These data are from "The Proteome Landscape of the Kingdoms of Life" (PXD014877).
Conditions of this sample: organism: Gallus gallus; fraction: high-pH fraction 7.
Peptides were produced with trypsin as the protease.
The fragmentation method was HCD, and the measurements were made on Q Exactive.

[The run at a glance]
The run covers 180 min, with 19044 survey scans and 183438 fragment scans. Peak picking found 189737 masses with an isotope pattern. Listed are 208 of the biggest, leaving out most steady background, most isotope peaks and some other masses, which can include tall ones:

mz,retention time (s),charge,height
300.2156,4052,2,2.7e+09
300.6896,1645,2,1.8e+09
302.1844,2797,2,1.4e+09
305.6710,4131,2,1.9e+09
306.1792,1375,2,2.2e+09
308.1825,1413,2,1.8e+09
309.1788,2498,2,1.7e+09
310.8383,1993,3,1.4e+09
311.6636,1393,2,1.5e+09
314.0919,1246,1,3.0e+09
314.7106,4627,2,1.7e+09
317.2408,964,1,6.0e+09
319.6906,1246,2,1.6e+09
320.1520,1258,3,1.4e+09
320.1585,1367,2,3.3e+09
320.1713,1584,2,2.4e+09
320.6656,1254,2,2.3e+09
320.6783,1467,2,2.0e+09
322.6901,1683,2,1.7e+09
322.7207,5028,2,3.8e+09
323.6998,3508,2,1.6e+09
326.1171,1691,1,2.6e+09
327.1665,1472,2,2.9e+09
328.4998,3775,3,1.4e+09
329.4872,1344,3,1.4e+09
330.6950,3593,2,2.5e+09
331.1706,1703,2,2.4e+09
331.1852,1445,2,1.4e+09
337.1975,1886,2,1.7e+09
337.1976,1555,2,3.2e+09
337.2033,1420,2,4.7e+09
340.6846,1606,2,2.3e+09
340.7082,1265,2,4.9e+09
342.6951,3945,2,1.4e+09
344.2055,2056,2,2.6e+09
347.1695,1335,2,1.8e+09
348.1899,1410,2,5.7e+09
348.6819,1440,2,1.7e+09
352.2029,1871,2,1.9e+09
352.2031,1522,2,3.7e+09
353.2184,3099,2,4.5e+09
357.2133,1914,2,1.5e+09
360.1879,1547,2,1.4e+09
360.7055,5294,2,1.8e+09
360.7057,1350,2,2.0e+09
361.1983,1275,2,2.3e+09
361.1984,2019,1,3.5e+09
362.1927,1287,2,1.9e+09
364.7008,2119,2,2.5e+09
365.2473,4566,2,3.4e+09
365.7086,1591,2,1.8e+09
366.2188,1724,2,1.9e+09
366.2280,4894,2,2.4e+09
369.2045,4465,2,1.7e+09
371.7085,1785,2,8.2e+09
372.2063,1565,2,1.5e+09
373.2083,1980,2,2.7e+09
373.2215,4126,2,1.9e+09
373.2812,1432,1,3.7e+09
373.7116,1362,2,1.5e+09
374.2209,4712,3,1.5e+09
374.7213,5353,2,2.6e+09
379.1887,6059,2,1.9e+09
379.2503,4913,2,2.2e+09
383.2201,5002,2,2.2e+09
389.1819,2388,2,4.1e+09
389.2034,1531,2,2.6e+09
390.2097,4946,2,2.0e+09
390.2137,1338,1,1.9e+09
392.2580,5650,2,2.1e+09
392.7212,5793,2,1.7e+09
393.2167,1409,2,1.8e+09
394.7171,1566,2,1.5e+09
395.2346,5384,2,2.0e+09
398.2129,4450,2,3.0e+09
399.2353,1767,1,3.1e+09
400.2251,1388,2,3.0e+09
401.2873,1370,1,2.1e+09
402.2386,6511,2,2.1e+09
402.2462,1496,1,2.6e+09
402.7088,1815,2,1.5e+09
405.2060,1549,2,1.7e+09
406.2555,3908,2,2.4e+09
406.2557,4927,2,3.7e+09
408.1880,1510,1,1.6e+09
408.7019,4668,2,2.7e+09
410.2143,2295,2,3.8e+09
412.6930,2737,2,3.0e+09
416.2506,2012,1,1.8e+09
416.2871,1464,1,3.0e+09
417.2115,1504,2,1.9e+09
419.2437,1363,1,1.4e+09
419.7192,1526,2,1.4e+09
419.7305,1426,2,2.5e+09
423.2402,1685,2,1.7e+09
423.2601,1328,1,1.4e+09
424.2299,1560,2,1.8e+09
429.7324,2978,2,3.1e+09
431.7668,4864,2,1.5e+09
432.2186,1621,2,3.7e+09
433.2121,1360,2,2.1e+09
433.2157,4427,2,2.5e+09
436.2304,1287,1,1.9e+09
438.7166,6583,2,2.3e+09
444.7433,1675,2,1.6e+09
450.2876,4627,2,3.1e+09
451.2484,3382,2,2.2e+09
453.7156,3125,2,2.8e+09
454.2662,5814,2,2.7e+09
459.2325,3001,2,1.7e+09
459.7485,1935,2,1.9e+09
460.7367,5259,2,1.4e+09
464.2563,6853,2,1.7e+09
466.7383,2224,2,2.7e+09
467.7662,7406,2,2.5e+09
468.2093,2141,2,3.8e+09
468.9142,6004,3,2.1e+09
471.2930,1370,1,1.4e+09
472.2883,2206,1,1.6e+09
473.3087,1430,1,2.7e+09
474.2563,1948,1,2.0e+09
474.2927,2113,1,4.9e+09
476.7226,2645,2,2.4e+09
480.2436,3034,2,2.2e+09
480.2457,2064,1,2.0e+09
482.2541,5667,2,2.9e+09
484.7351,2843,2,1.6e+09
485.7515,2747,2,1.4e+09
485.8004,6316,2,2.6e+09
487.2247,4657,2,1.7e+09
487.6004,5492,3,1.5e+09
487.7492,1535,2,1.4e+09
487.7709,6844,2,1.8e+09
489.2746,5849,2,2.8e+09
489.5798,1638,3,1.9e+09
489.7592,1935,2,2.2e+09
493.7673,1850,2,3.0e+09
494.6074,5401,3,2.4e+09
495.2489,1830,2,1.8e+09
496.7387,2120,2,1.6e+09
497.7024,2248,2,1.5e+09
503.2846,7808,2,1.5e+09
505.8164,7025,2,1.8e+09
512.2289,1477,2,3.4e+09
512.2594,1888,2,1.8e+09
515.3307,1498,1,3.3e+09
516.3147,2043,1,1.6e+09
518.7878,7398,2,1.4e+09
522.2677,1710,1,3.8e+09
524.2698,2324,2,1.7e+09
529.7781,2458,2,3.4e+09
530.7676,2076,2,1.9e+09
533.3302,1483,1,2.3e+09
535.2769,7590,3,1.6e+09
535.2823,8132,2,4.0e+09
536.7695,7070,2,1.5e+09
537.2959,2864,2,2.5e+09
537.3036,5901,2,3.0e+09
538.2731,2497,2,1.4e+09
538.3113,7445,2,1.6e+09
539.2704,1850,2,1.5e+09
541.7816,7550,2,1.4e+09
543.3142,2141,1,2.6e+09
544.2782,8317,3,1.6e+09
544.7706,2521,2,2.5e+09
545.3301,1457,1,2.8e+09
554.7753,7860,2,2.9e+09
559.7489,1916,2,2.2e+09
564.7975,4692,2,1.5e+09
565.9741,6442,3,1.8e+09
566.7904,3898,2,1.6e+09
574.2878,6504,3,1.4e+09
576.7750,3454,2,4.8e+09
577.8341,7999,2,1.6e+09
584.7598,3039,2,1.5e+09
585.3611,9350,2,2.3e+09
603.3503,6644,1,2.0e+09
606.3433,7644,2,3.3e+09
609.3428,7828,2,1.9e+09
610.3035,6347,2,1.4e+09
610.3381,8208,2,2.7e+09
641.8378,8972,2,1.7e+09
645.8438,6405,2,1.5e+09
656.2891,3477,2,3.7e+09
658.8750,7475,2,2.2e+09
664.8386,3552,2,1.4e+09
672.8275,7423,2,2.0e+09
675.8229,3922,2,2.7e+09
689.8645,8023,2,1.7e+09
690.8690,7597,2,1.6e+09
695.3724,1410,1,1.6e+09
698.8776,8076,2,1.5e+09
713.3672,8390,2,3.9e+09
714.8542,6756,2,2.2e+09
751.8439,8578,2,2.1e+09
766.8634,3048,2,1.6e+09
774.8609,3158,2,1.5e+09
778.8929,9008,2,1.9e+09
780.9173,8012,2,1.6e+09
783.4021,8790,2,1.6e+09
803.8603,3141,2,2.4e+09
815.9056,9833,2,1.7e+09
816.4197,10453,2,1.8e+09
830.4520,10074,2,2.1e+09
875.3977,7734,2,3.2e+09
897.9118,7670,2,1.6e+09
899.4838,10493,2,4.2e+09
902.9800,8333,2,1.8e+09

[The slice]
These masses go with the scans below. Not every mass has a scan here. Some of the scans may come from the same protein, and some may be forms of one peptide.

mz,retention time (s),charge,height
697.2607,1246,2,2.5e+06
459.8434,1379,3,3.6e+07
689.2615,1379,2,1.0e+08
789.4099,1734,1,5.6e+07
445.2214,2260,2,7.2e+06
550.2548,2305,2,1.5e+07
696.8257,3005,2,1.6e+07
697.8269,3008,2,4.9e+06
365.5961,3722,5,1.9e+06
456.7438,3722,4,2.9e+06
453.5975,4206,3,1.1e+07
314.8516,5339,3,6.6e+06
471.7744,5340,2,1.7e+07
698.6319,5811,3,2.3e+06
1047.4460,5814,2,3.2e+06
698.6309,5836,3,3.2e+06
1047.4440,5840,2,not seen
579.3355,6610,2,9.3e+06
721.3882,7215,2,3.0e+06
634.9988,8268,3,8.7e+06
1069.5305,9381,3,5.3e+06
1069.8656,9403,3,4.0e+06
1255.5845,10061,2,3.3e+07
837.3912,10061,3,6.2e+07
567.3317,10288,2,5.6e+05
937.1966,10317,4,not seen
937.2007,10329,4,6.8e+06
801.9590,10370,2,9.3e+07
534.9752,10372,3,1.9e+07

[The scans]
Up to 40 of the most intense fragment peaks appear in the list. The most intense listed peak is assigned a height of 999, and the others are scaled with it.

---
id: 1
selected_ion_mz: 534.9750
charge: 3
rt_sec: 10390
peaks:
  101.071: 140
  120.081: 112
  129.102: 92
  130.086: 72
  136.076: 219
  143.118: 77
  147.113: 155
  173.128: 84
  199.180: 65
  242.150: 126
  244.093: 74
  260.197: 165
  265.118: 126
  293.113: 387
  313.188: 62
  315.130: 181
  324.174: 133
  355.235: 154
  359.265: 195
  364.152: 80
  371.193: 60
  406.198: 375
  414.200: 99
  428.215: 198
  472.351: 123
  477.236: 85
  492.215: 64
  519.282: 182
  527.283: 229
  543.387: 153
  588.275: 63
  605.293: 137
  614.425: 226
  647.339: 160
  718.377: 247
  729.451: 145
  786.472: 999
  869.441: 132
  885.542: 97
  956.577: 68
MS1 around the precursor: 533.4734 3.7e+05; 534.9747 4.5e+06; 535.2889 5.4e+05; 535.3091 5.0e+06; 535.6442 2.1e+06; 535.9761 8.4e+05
Likeliest peptide: YEIIQAVGDAAIVIK
Assignment confidence: confident, 99%
From: Interleukin enhancer binding factor 3-like protein (ILF3, I3VQH4)
Peak identities:
ion	m/z
immonium Q	101.071
y1-H2O	129.102
y1-NH3	130.086
immonium Y	136.076
y1	147.113
internal-IQ	242.150
internal-GDA	244.093
y2	260.197
a2	265.118
b2	293.113
internal-IQA	313.188
internal-GDAA	315.130
internal-IIQ	355.235
y3	359.265
internal-DAAI	371.193
b3	406.198
y4	472.351
b4	519.282
y5	543.387
y6	614.425
b5	647.339
b6	718.377
y7	729.451
y8	786.472
y9	885.542
y10	956.577

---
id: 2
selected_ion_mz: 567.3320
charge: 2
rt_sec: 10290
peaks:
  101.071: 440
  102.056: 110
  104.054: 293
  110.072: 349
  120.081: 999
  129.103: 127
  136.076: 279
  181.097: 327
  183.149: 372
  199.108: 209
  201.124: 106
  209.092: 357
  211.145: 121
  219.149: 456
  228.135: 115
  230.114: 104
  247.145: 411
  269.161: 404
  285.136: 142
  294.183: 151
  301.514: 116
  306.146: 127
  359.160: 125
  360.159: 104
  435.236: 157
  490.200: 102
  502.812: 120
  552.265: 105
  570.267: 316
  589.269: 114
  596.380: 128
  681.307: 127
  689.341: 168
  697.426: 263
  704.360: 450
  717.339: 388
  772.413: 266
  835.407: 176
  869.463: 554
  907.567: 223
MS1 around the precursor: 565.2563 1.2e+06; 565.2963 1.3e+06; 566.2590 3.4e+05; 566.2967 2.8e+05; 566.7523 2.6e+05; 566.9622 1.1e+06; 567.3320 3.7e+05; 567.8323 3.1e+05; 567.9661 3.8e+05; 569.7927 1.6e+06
Likeliest peptide: EPPLTLTIHL
Assignment confidence: confident, 99%
From: Interleukin enhancer binding factor 3-like protein (ILF3, I3VQH4)
Peak identities:
ion	m/z
a1	102.056
immonium H	110.072
a2	199.108
b2-H2O	209.092
y2	269.161
b3-H2O	306.146
y9^2	502.812
y5	596.380
y6	697.426
y8	907.567

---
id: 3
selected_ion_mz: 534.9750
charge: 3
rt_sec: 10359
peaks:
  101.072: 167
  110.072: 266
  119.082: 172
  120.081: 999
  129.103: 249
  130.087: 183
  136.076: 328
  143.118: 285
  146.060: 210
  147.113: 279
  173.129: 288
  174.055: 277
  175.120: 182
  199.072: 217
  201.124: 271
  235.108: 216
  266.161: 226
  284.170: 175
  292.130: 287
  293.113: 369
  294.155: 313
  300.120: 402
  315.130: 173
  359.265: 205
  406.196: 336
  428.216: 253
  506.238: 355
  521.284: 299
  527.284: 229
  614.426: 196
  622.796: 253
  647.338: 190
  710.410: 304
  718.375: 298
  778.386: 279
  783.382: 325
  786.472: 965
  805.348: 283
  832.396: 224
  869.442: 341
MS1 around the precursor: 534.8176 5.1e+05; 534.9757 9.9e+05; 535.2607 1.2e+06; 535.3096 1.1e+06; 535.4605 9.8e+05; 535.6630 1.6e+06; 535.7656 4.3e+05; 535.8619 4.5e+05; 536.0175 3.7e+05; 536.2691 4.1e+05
The same precursor as scan 1. Recurring here: scan 1's b2, b3, b5, b6, y1, y3, y6 and y8.
Likeliest peptide: YEIIQAVGDAAIVIK
Assignment confidence: confident, 99%
From: Interleukin enhancer binding factor 3-like protein (ILF3, I3VQH4)
Peak identities:
ion	m/z
immonium Q	101.072
y1-H2O	129.103
y1-NH3	130.087
immonium Y	136.076
y1	147.113
b2	293.113
internal-GDAA	315.130
y3	359.265
b3	406.196
y6	614.426
b5	647.338
b6	718.375
y8	786.472

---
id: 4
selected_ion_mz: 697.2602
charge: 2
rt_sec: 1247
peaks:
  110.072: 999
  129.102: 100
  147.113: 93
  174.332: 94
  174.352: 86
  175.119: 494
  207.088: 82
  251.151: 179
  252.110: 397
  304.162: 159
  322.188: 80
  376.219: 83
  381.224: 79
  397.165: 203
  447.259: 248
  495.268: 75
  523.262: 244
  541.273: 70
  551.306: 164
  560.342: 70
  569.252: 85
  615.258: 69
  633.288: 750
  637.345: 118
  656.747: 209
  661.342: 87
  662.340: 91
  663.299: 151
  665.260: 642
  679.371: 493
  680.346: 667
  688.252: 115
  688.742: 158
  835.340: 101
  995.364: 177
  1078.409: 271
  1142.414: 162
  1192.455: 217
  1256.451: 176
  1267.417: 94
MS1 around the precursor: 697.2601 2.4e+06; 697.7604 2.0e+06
Likeliest peptide: HNM(+15.99)C(+57.02)GDTEEER
Assignment confidence: confident, 99%
From: Glutathione S-transferase (GSTM3, Q2KIV8, Bos taurus)
Peak identities:
ion	m/z
immonium H	110.072
y1	175.119
b2	252.110
y2	304.162
y5	663.299
prec-CH4SO^2	665.260
prec-H2O^2	688.252
prec-NH3^2	688.742
y7	835.340
y8	995.364
y9-CH4SO	1078.409
y9	1142.414
y10-CH4SO	1192.455
y10	1256.451

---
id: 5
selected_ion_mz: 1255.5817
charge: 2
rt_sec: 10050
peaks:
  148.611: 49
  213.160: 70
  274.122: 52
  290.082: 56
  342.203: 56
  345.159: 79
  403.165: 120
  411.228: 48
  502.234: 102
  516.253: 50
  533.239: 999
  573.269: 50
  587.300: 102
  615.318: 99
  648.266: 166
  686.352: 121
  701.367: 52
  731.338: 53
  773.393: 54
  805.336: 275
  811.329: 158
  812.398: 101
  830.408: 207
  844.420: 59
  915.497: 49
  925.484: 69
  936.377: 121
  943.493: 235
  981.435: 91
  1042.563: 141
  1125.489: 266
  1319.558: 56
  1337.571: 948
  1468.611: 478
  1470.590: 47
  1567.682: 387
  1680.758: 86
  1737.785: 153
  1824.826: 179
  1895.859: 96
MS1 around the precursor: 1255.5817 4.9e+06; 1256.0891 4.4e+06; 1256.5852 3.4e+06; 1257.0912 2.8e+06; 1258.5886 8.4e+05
Likeliest peptide: VLEC(+57.02)LASGIVMPDGSGIYDPC(+57.02)EK
Assignment confidence: confident, 99%
From: Interleukin enhancer binding factor 3-like protein (ILF3, I3VQH4)
Peak identities:
ion	m/z
b2	213.160
internal-C(+57.02)L	274.122
internal-EC(+57.02)	290.082
b3	342.203
internal-C(+57.02)LA	345.159
internal-LEC(+57.02)	403.165
b4	502.234
internal-LEC(+57.02)L	516.253
y4	533.239
b5	615.318
y5	648.266
b6	686.352
b7	773.393
y6	811.329
b8-H2O	812.398
b8	830.408
a9	915.497
b9-H2O	925.484
b9	943.493
y8	981.435
b10	1042.563
y10	1125.489
y12-H2O	1319.558
y12	1337.571
y13	1468.611
y14	1567.682
y15	1680.758
y16	1737.785
y17	1824.826
y18	1895.859

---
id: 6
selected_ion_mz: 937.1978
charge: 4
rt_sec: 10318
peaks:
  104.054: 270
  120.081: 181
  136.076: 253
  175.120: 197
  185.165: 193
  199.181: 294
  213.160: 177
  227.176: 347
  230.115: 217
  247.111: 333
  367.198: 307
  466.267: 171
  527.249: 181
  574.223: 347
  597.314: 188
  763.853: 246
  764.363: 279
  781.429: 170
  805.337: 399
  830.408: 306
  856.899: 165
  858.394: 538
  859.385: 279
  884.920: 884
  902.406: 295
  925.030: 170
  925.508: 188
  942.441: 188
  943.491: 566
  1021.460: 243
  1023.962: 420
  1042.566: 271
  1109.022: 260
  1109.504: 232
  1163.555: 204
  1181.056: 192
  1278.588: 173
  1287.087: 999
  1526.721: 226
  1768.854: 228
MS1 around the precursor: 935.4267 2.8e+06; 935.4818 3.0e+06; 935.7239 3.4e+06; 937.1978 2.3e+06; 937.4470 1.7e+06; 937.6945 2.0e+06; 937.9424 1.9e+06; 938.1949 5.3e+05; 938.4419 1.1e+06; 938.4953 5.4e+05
Likeliest peptide: VLEC(+57.02)LASGIVMPDGSGIYDPC(+57.02)EK(+57.02)EATDAIGHLDR
Assignment confidence: unlikely, 30%
From: Interleukin enhancer binding factor 3-like protein (ILF3, I3VQH4), if the peptide is right
Peak identities:
ion	m/z
immonium M	104.054
immonium Y	136.076
y1	175.120
a2	185.165
b2	213.160
internal-PDGSGI	527.249
y5	597.314
y7	781.429
b8	830.408
y23^3	858.394
y15^2	884.920
y16^2	942.441
b9	943.491
y17^2	1023.962
b10	1042.566
y19^2	1109.022
y21^2	1181.056
y23-NH3^2	1278.588
y23^2	1287.087
y15	1768.854

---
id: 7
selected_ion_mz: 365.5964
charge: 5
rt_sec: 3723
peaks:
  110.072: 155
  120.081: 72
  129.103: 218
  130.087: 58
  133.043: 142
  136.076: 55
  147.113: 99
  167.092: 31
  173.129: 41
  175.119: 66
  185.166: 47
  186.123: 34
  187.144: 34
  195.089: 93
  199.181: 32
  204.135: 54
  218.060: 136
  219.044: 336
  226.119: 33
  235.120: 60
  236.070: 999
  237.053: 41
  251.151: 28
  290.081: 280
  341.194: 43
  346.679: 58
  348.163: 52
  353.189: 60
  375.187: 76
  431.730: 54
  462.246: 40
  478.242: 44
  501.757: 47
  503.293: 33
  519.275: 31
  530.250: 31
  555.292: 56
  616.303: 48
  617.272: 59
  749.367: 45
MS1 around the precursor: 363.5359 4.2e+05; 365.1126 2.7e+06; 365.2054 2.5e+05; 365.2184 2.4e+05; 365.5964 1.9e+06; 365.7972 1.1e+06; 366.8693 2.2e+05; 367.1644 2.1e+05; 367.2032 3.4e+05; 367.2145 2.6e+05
Likeliest peptide: DKPHLNVGTIGHVDHGK
Assignment confidence: confident, 99%
From: Elongation factor Tu, mitochondrial (tufm-1, G5ECM6, Caenorhabditis elegans)
Peak identities:
ion	m/z
immonium H	110.072
y1-H2O	129.103
y1-NH3	130.087
y1	147.113
y2-H2O	186.123
y2	204.135
b2-H2O	226.119
y3	341.194
y6^2	346.679
b6^2	353.189
y7^2	375.187
y8^2	431.730
internal-PHLN	462.246
b4	478.242
y10-H2O^2	501.757
y5	555.292
y7	749.367

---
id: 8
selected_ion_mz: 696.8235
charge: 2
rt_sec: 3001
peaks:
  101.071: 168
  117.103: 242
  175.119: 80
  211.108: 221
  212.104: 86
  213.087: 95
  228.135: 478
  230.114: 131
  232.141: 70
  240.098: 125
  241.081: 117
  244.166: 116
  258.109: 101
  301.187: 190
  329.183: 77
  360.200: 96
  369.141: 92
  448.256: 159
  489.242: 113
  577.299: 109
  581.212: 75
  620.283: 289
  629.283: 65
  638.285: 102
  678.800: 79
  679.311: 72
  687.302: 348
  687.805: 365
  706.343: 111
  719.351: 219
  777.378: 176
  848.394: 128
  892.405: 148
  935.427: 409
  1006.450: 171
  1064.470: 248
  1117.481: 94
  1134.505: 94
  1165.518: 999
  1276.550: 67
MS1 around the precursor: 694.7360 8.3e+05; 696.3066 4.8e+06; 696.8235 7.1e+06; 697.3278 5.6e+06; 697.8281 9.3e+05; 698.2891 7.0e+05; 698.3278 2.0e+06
Likeliest peptide: VQTESEVMEQGR
Assignment confidence: confident, 99%
From: RAS p21 protein activator 4B (RASA4B, A0A8V1AP00)
Peak identities:
ion	m/z
immonium Q	101.071
y1	175.119
b2-NH3	211.108
internal-QT-H2O	212.104
b2	228.135
internal-QT	230.114
y2	232.141
internal-EQ-H2O	240.098
internal-EQ	258.109
a3	301.187
b3	329.183
y3	360.200
y4	489.242
y5	620.283
y11-H2O^2	638.285
y6	719.351
y7	848.394
y8	935.427
y9	1064.470
y10	1165.518
y11-NH3	1276.550

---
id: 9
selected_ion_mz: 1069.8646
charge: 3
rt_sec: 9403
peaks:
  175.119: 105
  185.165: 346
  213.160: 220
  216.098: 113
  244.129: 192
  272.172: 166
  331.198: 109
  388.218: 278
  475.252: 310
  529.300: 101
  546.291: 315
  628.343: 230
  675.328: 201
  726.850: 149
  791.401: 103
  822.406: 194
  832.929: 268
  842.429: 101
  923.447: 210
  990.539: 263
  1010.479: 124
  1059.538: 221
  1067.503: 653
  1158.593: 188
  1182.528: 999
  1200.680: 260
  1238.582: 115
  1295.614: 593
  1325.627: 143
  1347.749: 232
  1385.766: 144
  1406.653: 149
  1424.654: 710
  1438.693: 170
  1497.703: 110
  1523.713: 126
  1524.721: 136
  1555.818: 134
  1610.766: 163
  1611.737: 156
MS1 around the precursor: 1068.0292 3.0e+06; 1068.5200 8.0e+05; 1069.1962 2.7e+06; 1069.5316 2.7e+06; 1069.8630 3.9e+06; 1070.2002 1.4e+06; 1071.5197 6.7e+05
Likeliest peptide: LVSQTGPVHAPIFTM(+15.99)SVEIDGSTFEASGPSK via the M+2 peak
Assignment confidence: confident, 99%
From: Interleukin enhancer binding factor 3-like protein (ILF3, I3VQH4)
Peak identities:
ion	m/z
a2	185.165
b2	213.160
internal-SQ	216.098
y3	331.198
y4	388.218
y5	475.252
b5	529.300
y6	546.291
y7	675.328
y8	822.406
b16-H2O^2	832.929
y9	923.447
b10	990.539
y10	1010.479
y11	1067.503
y12	1182.528
b12	1200.680
y13	1295.614
b13	1347.749
y14-H2O	1406.653
y14	1424.654
y15	1523.713
y15 iso1	1524.721
y16	1610.766

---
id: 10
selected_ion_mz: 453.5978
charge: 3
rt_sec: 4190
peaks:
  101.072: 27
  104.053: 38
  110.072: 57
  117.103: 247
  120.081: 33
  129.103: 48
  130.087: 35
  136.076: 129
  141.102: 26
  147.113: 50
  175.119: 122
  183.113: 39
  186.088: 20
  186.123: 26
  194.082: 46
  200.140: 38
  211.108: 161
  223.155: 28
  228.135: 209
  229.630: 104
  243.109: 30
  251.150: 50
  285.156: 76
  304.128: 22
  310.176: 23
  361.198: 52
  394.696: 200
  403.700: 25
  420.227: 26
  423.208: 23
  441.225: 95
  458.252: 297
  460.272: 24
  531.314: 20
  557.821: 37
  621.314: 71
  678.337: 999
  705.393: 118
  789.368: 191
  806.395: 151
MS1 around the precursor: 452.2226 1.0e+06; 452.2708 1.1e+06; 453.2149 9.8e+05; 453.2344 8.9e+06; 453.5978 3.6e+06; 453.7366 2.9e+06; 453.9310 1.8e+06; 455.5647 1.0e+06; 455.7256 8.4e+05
Likeliest peptide: LNQLK(+57.02)PGLQYK
Assignment confidence: unlikely, 35%
From: Interleukin enhancer binding factor 3-like protein (ILF3, I3VQH4), if the peptide is right
Peak identities:
ion	m/z
immonium Q	101.072
y1-H2O	129.103
y1-NH3	130.087
immonium Y	136.076
y1	147.113
a2	200.140
b2-NH3	211.108
b2	228.135
y2	310.176
y3-H2O	420.227
y9-NH3^2	557.821
y6	705.393

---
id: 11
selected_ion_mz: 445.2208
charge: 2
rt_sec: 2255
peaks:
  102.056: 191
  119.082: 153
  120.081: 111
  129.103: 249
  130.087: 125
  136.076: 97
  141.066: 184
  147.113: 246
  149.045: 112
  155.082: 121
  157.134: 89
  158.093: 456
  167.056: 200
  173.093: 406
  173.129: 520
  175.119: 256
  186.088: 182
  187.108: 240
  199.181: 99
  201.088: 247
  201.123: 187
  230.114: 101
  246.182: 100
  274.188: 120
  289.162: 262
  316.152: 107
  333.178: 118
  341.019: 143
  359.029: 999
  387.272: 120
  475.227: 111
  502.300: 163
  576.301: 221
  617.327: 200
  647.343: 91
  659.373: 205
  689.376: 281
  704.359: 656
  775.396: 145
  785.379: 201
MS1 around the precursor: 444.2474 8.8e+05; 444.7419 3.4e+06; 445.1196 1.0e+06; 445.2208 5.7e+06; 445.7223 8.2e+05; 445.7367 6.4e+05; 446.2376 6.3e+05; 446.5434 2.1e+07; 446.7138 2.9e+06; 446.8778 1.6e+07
Likeliest peptide: NANTNEVK
Assignment confidence: probable, 95%
From: DnaJ homolog shv (shv, Q9VPQ2, Drosophila melanogaster)
Peak identities:
ion	m/z
immonium E	102.056
y1-H2O	129.103
y1-NH3	130.087
y1	147.113
a2	158.093
b2	186.088
y2	246.182
y6	704.359
y7	775.396

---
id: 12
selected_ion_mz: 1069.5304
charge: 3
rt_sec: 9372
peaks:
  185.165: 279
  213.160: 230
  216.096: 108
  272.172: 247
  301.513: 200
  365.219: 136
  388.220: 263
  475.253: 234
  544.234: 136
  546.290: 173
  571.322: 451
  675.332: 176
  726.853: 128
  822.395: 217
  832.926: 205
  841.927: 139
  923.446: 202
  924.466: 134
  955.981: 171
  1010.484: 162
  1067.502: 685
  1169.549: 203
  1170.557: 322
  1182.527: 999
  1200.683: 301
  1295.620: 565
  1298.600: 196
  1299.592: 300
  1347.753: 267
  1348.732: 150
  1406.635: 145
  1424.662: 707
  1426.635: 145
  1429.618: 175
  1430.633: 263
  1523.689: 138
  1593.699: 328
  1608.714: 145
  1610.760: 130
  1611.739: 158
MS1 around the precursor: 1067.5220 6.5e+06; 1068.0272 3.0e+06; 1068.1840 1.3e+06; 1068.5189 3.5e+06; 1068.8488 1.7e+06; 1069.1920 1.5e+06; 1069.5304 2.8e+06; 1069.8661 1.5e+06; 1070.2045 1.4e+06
Likeliest peptide: LVSQTGPVHAPIFTM(+15.99)SVEIDGSTFEASGPSK via the M+1 peak
Assignment confidence: confident, 99%
From: Interleukin enhancer binding factor 3-like protein (ILF3, I3VQH4)
Peak identities:
ion	m/z
a2	185.165
b2	213.160
internal-SQ	216.096
y4	388.220
y5	475.253
y6	546.290
y7	675.332
y8	822.395
b16-H2O^2	832.926
b16^2	841.927
y9	923.446
b18^2	955.981
y10	1010.484
y11	1067.502
y12	1182.527
b12	1200.683
y13	1295.620
b13	1347.753
y14-H2O	1406.635
y14	1424.662
y16	1610.760

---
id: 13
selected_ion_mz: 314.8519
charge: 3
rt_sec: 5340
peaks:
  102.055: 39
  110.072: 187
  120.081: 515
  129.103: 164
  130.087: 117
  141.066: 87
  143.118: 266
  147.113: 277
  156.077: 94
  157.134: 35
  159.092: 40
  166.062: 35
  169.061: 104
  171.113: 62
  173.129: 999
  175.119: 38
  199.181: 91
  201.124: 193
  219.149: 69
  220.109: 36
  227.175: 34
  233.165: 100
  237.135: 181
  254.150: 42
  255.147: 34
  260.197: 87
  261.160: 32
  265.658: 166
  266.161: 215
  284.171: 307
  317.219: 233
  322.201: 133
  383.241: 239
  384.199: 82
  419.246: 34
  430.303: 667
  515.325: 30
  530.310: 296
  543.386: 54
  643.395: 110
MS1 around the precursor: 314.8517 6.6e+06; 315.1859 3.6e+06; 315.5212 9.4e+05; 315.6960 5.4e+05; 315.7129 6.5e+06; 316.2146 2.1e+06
Likeliest peptide: EGLLFVHK
Assignment confidence: confident, 99%
From: RAS p21 protein activator 4B (RASA4B, A0A8V1AP00)
Peak identities:
ion	m/z
a1	102.055
immonium H	110.072
immonium F	120.081
y1-H2O	129.103
y1-NH3	130.087
y1	147.113
b2-H2O	169.061
y4^2	265.658
y2-H2O	266.161
y2	284.171
y5^2	322.201
y3	383.241
y4	530.310
y5	643.395

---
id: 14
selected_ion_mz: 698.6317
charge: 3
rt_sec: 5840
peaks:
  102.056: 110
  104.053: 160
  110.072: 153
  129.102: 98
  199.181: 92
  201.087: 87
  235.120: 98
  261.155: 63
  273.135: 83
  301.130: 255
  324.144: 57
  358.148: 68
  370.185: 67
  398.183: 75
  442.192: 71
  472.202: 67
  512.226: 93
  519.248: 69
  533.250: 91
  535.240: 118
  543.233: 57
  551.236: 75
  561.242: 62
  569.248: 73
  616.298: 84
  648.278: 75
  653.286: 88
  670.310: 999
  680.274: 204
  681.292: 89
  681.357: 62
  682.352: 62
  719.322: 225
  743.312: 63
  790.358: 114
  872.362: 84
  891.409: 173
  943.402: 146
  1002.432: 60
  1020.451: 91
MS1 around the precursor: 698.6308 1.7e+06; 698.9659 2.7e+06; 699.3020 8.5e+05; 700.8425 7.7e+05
Likeliest peptide: VGGEQ(+0.98)AEAEAMETAAEEENK
Assignment confidence: probable, 90%
From: Interleukin enhancer binding factor 3-like protein (ILF3, I3VQH4)
Peak identities:
ion	m/z
immonium E	102.056
immonium M	104.053
a2	129.102
y2	261.155
b5	472.202
y4	519.248
b6	543.233
y5	648.278
y6	719.322
b8	743.312
y7	790.358
b9	872.362
y8	891.409
b10	943.402
y9-H2O	1002.432
y9	1020.451

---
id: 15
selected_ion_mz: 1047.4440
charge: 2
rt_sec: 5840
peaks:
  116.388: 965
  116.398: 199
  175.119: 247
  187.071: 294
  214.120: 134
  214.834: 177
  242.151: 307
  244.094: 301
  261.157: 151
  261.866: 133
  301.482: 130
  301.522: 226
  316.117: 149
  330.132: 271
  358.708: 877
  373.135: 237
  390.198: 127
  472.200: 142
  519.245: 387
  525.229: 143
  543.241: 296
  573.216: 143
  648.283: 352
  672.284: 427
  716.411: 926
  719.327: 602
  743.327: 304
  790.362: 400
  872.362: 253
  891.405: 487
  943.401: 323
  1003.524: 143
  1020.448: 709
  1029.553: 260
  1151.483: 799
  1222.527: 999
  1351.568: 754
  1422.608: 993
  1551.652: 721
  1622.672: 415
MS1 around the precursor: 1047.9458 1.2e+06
Same neutral mass as scan 14, at another charge and at about the same time. Recurring here: scan 14's b10, y2, y4, y5, y6, y7, y8 and y9.
Likeliest peptide: VGGEQ(+0.98)AEAEAMETAAEEENK
Assignment confidence: probable, 95%
From: Interleukin enhancer binding factor 3-like protein (ILF3, I3VQH4)
Peak identities:
ion	m/z
internal-GE	187.071
b3	214.120
internal-EN	244.094
y2	261.157
internal-GEQ(+0.98)	316.117
internal-EQ(+0.98)A	330.132
internal-EEN	373.135
y3	390.198
b5	472.200
y4	519.245
b6-H2O	525.229
b6	543.241
y5	648.283
b7	672.284
y6	719.327
b8	743.327
y7	790.362
b9	872.362
y8	891.405
b10	943.401
y9	1020.448
y10	1151.483
y11	1222.527
y12	1351.568
y13	1422.608
y14	1551.652
y15	1622.672

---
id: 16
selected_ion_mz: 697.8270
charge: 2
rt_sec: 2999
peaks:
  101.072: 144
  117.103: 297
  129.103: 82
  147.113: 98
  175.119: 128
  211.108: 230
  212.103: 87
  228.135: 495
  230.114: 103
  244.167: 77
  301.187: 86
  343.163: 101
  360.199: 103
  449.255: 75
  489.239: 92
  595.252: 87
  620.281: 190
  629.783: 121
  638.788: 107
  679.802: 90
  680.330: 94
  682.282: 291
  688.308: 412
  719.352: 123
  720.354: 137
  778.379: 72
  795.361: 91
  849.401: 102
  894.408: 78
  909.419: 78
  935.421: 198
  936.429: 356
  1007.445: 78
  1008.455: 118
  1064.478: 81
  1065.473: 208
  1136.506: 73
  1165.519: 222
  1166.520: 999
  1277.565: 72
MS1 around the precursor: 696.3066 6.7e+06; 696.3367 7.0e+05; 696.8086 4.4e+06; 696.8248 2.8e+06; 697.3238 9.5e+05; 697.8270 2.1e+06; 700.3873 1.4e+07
Likeliest peptide: VQTESEVMEQGR via the M+2 peak
Assignment confidence: confident, 99%
From: RAS p21 protein activator 4B (RASA4B, A0A8V1AP00)
Peak identities:
ion	m/z
immonium Q	101.072
y1	175.119
b2-NH3	211.108
b2	228.135
a3	301.187
y3	360.199
y4	489.239
y5	620.281
y11-NH3^2	638.788
prec-NH3^2	688.308
y6	719.352
y6 iso1	720.354
y8	935.421
y8 iso1	936.429
y9	1064.478
y9 iso1	1065.473
y10	1165.519
y10 iso1	1166.520

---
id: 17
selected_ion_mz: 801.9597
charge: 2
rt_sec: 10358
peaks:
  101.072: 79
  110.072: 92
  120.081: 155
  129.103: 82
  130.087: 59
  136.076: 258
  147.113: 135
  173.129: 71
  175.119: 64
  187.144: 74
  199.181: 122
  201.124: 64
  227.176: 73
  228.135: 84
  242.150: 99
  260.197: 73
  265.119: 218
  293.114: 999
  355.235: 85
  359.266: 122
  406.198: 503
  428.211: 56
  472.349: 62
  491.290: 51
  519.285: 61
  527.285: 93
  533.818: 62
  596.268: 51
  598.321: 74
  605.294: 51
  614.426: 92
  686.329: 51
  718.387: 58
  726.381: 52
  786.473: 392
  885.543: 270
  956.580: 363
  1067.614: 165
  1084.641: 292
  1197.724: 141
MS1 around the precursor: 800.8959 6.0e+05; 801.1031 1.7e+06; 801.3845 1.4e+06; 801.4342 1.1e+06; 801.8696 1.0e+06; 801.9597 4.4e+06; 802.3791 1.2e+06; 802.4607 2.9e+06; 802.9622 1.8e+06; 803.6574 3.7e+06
The same neutral mass as scan 1, at another charge. The peaks in common include that scan's y1, y2, y3, y4, y6, y8, y9 and y10.
Likeliest peptide: YEIIQAVGDAAIVIK
Assignment confidence: confident, 99%
From: Interleukin enhancer binding factor 3-like protein (ILF3, I3VQH4)
Peak identities:
ion	m/z
immonium Q	101.072
y1-H2O	129.103
y1-NH3	130.087
immonium Y	136.076
y1	147.113
internal-II-CO	199.181
internal-II	227.176
internal-AVG	228.135
internal-IQ	242.150
y2	260.197
a2	265.119
b2	293.114
internal-IIQ	355.235
y3	359.266
b3	406.198
y4	472.349
a4	491.290
b4	519.285
y11-H2O^2	533.818
y6	614.426
y8	786.473
y9	885.543
y10	956.580
y11-NH3	1067.614
y11	1084.641
y12	1197.724

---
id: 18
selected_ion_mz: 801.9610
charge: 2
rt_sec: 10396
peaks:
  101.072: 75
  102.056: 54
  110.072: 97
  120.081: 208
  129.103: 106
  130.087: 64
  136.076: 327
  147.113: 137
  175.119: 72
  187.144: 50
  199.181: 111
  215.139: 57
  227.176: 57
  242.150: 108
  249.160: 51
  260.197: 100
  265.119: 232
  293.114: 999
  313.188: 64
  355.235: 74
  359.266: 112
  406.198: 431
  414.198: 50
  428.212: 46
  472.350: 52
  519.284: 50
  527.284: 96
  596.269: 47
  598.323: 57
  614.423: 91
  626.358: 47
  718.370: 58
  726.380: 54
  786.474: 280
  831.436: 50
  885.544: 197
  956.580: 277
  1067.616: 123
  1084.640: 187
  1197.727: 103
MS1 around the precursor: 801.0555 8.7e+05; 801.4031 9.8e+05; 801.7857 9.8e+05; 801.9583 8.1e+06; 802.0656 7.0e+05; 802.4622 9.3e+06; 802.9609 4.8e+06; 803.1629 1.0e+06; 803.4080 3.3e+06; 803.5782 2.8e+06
The same precursor as scan 17. Shared peaks include scan 17's y3, y4, y6, y8, y9, y10, y11 and y12.
Likeliest peptide: YEIIQAVGDAAIVIK
Assignment confidence: confident, 99%
From: Interleukin enhancer binding factor 3-like protein (ILF3, I3VQH4)
Peak identities:
ion	m/z
immonium Q	101.072
immonium E	102.056
y1-H2O	129.103
y1-NH3	130.087
immonium Y	136.076
y1	147.113
internal-II-CO	199.181
internal-II	227.176
internal-IQ	242.150
y2	260.197
a2	265.119
b2	293.114
internal-IQA	313.188
internal-IIQ	355.235
y3	359.266
b3	406.198
y4	472.350
b4	519.284
y6	614.423
y8	786.474
y9	885.544
y10	956.580
y11-NH3	1067.616
y11	1084.640
y12	1197.727

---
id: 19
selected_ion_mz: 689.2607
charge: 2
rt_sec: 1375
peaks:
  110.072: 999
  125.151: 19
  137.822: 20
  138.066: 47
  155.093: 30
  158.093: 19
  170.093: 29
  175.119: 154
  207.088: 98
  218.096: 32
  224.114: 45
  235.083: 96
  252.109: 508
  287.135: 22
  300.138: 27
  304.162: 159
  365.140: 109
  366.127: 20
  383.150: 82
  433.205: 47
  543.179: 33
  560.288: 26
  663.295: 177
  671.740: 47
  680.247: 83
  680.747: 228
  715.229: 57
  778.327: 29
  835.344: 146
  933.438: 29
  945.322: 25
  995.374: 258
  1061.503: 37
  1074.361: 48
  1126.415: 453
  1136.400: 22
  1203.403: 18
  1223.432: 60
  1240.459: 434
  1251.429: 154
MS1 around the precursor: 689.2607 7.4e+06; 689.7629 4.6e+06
Relative to scan 4, the neutral mass is about 16.00 Da lighter. Shared peaks include that scan's b2, y1, y2, y5, y7 and y8. Moved by the same mass: that scan's y9 to 1126.415, y10 to 1240.459.
Likeliest peptide: HNMC(+57.02)GDTEEER
Assignment confidence: confident, 99%
From: Glutathione S-transferase (GSTM3, Q2KIV8, Bos taurus)
Peak identities:
ion	m/z
immonium H	110.072
y1-NH3	158.093
y1	175.119
a2	224.114
b2-NH3	235.083
b2	252.109
y2-NH3	287.135
y2	304.162
b3-H2O	365.140
b3-NH3	366.127
b3	383.150
y3	433.205
b4	543.179
y5	663.295
prec-NH3^2	680.747
b6	715.229
y6	778.327
y7	835.344
b8	945.322
y8	995.374
b9	1074.361
y9	1126.415
b10	1203.403
y10-NH3	1223.432
y10	1240.459

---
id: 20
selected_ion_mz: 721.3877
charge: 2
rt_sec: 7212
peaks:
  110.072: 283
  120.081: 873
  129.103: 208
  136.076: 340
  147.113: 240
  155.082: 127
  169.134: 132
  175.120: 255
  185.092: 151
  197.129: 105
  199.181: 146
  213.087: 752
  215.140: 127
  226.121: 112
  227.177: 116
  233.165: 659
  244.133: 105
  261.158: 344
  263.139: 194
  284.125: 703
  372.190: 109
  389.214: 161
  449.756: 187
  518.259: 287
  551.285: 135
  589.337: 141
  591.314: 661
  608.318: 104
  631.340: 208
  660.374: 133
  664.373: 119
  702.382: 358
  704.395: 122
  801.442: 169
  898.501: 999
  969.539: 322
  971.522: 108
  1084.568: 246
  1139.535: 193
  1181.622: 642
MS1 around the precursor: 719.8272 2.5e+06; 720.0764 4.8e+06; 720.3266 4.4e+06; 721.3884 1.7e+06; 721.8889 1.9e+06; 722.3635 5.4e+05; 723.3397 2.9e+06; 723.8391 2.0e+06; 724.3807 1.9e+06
Likeliest peptide: LFPDAPVAIEQNK
Assignment confidence: confident, 99%
From: Interleukin enhancer binding factor 3-like protein (ILF3, I3VQH4)
Peak identities:
ion	m/z
immonium F	120.081
y1-H2O	129.103
y1	147.113
internal-PV-CO	169.134
internal-PD-CO	185.092
internal-PV	197.129
internal-PD	213.087
a2	233.165
y2-NH3	244.133
b2	261.158
internal-PDA	284.125
y3-NH3	372.190
y3	389.214
y8^2	449.756
y4	518.259
internal-PDAPVA	551.285
y11^2	591.314
y5	631.340
y6	702.382
y7	801.442
y8	898.501
y9	969.539
y10	1084.568
b11	1181.622

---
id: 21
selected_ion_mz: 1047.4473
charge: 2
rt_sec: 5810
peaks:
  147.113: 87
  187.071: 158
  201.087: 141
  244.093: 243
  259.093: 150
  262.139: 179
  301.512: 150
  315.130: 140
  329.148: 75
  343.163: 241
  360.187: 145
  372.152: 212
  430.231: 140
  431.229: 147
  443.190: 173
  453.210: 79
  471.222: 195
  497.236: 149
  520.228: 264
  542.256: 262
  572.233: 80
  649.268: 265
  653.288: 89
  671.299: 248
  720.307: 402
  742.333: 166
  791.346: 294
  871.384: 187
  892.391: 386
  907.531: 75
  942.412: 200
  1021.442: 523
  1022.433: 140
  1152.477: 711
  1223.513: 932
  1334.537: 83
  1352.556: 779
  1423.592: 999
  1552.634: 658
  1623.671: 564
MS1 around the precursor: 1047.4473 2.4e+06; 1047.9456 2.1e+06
Likeliest peptide: VGGEQAEAEAMETAAEEEN(+0.98)K
Assignment confidence: confident, 99%
From: Interleukin enhancer binding factor 3-like protein (ILF3, I3VQH4)
Peak identities:
ion	m/z
y1	147.113
internal-GE	187.071
internal-AE	201.087
internal-GGE	244.093
internal-EE	259.093
y2	262.139
internal-GEQ	315.130
internal-EQA	329.148
b4	343.163
internal-GGEQ	372.152
b5-H2O	453.210
b5	471.222
y4	520.228
b6	542.256
y5	649.268
b7-H2O	653.288
b7	671.299
y6	720.307
b8	742.333
y7	791.346
b9	871.384
y8	892.391
b10	942.412
y9	1021.442
y10	1152.477
y11	1223.513
y12-H2O	1334.537
y12	1352.556
y13	1423.592
y14	1552.634
y15	1623.671

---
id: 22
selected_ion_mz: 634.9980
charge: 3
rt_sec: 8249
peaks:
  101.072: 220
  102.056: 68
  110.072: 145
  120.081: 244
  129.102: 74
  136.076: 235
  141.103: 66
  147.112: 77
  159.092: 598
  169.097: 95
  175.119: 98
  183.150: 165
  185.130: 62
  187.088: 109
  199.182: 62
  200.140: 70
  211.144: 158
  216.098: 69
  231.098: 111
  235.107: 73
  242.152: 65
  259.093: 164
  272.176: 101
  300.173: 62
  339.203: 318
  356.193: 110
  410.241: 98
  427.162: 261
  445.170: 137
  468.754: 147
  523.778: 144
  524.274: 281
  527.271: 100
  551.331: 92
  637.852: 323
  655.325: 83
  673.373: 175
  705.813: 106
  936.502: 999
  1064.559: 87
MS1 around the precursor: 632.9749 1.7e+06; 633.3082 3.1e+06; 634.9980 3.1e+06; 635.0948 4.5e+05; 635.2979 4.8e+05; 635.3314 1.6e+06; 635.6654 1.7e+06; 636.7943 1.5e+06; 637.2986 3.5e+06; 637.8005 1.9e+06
Likeliest peptide: EEWLAPLQPALQHGASR
Assignment confidence: confident, 99%
From: RAS p21 protein activator 4B (RASA4B, A0A8V1AP00)
Peak identities:
ion	m/z
immonium Q	101.072
a1	102.056
immonium H	110.072
internal-AP-CO	141.103
immonium W	159.092
internal-AP	169.097
y1	175.119
internal-PL-CO	183.150
internal-LA	185.130
internal-PL	211.144
internal-GAS	216.098
a2	231.098
internal-LQ	242.152
b2	259.093
internal-WL-CO	272.176
internal-WL	300.173
internal-PLQ	339.203
internal-APLQ	410.241
b3-H2O	427.162
b3	445.170
y9^2	468.754
y10-H2O^2	523.778
y10-NH3^2	524.274
y5	527.271
y12^2	637.852
y6	655.325
y13^2	673.373
y9	936.502

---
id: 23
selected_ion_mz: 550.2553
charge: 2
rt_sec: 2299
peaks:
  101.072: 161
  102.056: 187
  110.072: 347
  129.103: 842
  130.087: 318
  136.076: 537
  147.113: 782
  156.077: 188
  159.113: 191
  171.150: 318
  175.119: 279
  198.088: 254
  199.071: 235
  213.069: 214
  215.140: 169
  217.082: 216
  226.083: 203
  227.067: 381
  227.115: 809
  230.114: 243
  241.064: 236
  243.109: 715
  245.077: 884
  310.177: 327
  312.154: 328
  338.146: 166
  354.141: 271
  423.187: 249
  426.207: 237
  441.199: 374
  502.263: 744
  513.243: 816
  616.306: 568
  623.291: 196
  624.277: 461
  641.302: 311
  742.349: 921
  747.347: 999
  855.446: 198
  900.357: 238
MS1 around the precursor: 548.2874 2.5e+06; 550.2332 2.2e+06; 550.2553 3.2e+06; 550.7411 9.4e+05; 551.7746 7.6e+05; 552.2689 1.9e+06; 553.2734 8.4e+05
Likeliest peptide: EDITQSAQHA
Assignment confidence: confident, 99%
From: Interleukin enhancer binding factor 3-like protein (ILF3, I3VQH4)
Peak identities:
ion	m/z
immonium Q	101.072
a1	102.056
immonium H	110.072
internal-IT	215.140
a2	217.082
b2-H2O	227.067
y2	227.115
internal-TQ	230.114
b2	245.077
y3-NH3	338.146
y4	426.207
b4-H2O	441.199
y5	513.243
y6-H2O	623.291
y6-NH3	624.277
y6	641.302
y7	742.349

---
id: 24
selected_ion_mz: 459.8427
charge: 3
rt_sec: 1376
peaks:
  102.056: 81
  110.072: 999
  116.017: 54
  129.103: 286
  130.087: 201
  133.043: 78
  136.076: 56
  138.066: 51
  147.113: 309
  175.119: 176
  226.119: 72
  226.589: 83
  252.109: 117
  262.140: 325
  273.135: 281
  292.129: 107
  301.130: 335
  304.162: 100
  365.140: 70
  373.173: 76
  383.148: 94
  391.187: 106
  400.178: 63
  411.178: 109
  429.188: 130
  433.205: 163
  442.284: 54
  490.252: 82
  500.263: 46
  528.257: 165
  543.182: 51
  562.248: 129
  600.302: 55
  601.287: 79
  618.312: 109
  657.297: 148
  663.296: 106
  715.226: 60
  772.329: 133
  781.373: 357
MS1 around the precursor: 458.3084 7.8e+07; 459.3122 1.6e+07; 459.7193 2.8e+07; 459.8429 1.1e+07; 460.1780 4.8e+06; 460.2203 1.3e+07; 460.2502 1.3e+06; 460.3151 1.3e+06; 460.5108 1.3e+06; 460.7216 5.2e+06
The same neutral mass as scan 19, in a different charge state and at about the same time. Recurring here: scan 19's b2, b3, b4, b6, y1, y2, y3 and y5.
Likeliest peptide: HNMC(+57.02)GDTEEER
Assignment confidence: confident, 99%
From: Glutathione S-transferase (GSTM3, Q2KIV8, Bos taurus)
Peak identities:
ion	m/z
immonium E	102.056
immonium H	110.072
immonium C(cam)	133.043
y1	175.119
b2	252.109
y2	304.162
b3-H2O	365.140
b3	383.148
y3	433.205
b4	543.182
y4	562.248
y5	663.296
b6	715.226

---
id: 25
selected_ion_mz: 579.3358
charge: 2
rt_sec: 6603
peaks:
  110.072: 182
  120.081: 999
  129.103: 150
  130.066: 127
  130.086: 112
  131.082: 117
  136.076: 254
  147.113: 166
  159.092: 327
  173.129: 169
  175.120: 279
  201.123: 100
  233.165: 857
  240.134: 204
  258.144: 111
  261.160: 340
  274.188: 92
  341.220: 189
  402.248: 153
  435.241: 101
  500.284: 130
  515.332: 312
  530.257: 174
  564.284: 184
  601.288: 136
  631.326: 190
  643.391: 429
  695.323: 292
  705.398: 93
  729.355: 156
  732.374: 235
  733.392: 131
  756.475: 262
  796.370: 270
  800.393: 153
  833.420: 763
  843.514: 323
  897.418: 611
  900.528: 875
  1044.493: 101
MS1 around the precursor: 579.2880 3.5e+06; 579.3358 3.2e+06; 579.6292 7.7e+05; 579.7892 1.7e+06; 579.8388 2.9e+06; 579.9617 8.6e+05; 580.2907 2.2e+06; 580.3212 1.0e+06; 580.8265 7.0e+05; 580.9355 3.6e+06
Likeliest peptide: GSLGSLQLQVR
Assignment confidence: confident, 99%
From: RAS p21 protein activator 4B (RASA4B, A0A8V1AP00)
Peak identities:
ion	m/z
y1	175.120
b3-H2O	240.134
b3	258.144
y2	274.188
internal-LQV	341.220
y3	402.248
y4	515.332
y5	643.391
y6	756.475
y7	843.514
y8	900.528

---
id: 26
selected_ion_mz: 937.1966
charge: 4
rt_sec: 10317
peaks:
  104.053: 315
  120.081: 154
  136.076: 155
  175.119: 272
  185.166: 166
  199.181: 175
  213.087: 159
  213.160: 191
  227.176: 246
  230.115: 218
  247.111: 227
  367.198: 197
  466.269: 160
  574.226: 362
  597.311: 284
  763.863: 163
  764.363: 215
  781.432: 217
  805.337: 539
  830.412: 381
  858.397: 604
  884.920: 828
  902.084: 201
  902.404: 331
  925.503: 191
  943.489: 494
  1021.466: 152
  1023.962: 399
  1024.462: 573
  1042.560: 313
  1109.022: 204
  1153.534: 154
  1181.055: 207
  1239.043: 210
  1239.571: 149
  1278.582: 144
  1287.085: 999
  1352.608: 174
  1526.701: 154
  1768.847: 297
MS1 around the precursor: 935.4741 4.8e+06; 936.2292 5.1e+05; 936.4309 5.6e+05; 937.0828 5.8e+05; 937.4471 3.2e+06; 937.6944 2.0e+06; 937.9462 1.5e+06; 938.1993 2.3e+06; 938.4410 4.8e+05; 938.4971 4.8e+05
Likeliest peptide: VLEC(+57.02)LASGIVMPDGSGIYDPC(+57.02)EK(+57.02)EATDAIGHLDR
Assignment confidence: unlikely, 30%
From: Interleukin enhancer binding factor 3-like protein (ILF3, I3VQH4), if the peptide is right
Peak identities:
ion	m/z
immonium M	104.053
immonium Y	136.076
y1	175.119
a2	185.166
internal-PD	213.087
b2	213.160
y5	597.311
y7	781.432
b8	830.412
y23^3	858.397
y15^2	884.920
y24^3	902.084
b9	943.489
y17^2	1023.962
y17^2 iso1	1024.462
b10	1042.560
y19^2	1109.022
y21^2	1181.055
y23-NH3^2	1278.582
y23^2	1287.085
y24^2	1352.608
y15	1768.847

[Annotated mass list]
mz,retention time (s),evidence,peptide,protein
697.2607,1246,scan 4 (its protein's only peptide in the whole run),HNM(+15.99)C(+57.02)GDTEEER,GSTM3 (rests on one peptide)
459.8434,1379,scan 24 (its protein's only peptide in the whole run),HNMC(+57.02)GDTEEER,GSTM3 (rests on one peptide)
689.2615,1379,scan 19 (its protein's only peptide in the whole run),HNMC(+57.02)GDTEEER,GSTM3 (rests on one peptide)
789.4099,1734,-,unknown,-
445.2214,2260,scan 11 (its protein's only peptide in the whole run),NANTNEVK,shv (rests on one peptide)
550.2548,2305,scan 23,EDITQSAQHA,ILF3
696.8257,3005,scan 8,VQTESEVMEQGR,RASA4B
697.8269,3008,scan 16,VQTESEVMEQGR via the M+2 peak,RASA4B
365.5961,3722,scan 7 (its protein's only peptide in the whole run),DKPHLNVGTIGHVDHGK,tufm-1 (rests on one peptide)
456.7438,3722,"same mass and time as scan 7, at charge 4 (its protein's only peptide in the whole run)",DKPHLNVGTIGHVDHGK,tufm-1 (rests on one peptide)
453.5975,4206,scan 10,LNQLK(+57.02)PGLQYK (only a guess),"ILF3, if the peptide is right"
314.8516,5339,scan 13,EGLLFVHK,RASA4B
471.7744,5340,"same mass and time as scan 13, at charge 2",EGLLFVHK,RASA4B
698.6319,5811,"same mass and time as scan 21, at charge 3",VGGEQAEAEAMETAAEEEN(+0.98)K,ILF3
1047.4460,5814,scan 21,VGGEQAEAEAMETAAEEEN(+0.98)K,ILF3
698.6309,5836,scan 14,VGGEQ(+0.98)AEAEAMETAAEEENK,ILF3
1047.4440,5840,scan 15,VGGEQ(+0.98)AEAEAMETAAEEENK,ILF3
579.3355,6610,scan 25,GSLGSLQLQVR,RASA4B
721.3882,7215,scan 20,LFPDAPVAIEQNK,ILF3
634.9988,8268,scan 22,EEWLAPLQPALQHGASR,RASA4B
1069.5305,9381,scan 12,LVSQTGPVHAPIFTM(+15.99)SVEIDGSTFEASGPSK via the M+1 peak,ILF3
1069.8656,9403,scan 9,LVSQTGPVHAPIFTM(+15.99)SVEIDGSTFEASGPSK via the M+2 peak,ILF3
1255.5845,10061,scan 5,VLEC(+57.02)LASGIVMPDGSGIYDPC(+57.02)EK,ILF3
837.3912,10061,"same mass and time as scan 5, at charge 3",VLEC(+57.02)LASGIVMPDGSGIYDPC(+57.02)EK,ILF3
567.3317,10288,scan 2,EPPLTLTIHL,ILF3
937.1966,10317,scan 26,VLEC(+57.02)LASGIVMPDGSGIYDPC(+57.02)EK(+57.02)EATDAIGHLDR (only a guess),"ILF3, if the peptide is right"
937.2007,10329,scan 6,VLEC(+57.02)LASGIVMPDGSGIYDPC(+57.02)EK(+57.02)EATDAIGHLDR (only a guess),"ILF3, if the peptide is right"
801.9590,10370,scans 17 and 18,YEIIQAVGDAAIVIK,ILF3
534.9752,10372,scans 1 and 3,YEIIQAVGDAAIVIK,ILF3

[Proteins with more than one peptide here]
- Scans 1, 2, 3, 5, 9, 12, 14, 15, 17, 18, 20, 21 and 23: 7 peptides of Interleukin enhancer binding factor 3-like protein (ILF3, I3VQH4). These scans cover residues 55-74, 144-158, 162-171, 275-297, 312-321, 420-450 and 593-605 of its 893 residues. Scans 6, 10 and 26 may belong here too.
- Scans 8, 13, 16, 22 and 25: 4 peptides of RAS p21 protein activator 4B (RASA4B, A0A8V1AP00). These scans cover residues 248-258, 404-415, 545-561 and 593-600 of its 897 residues.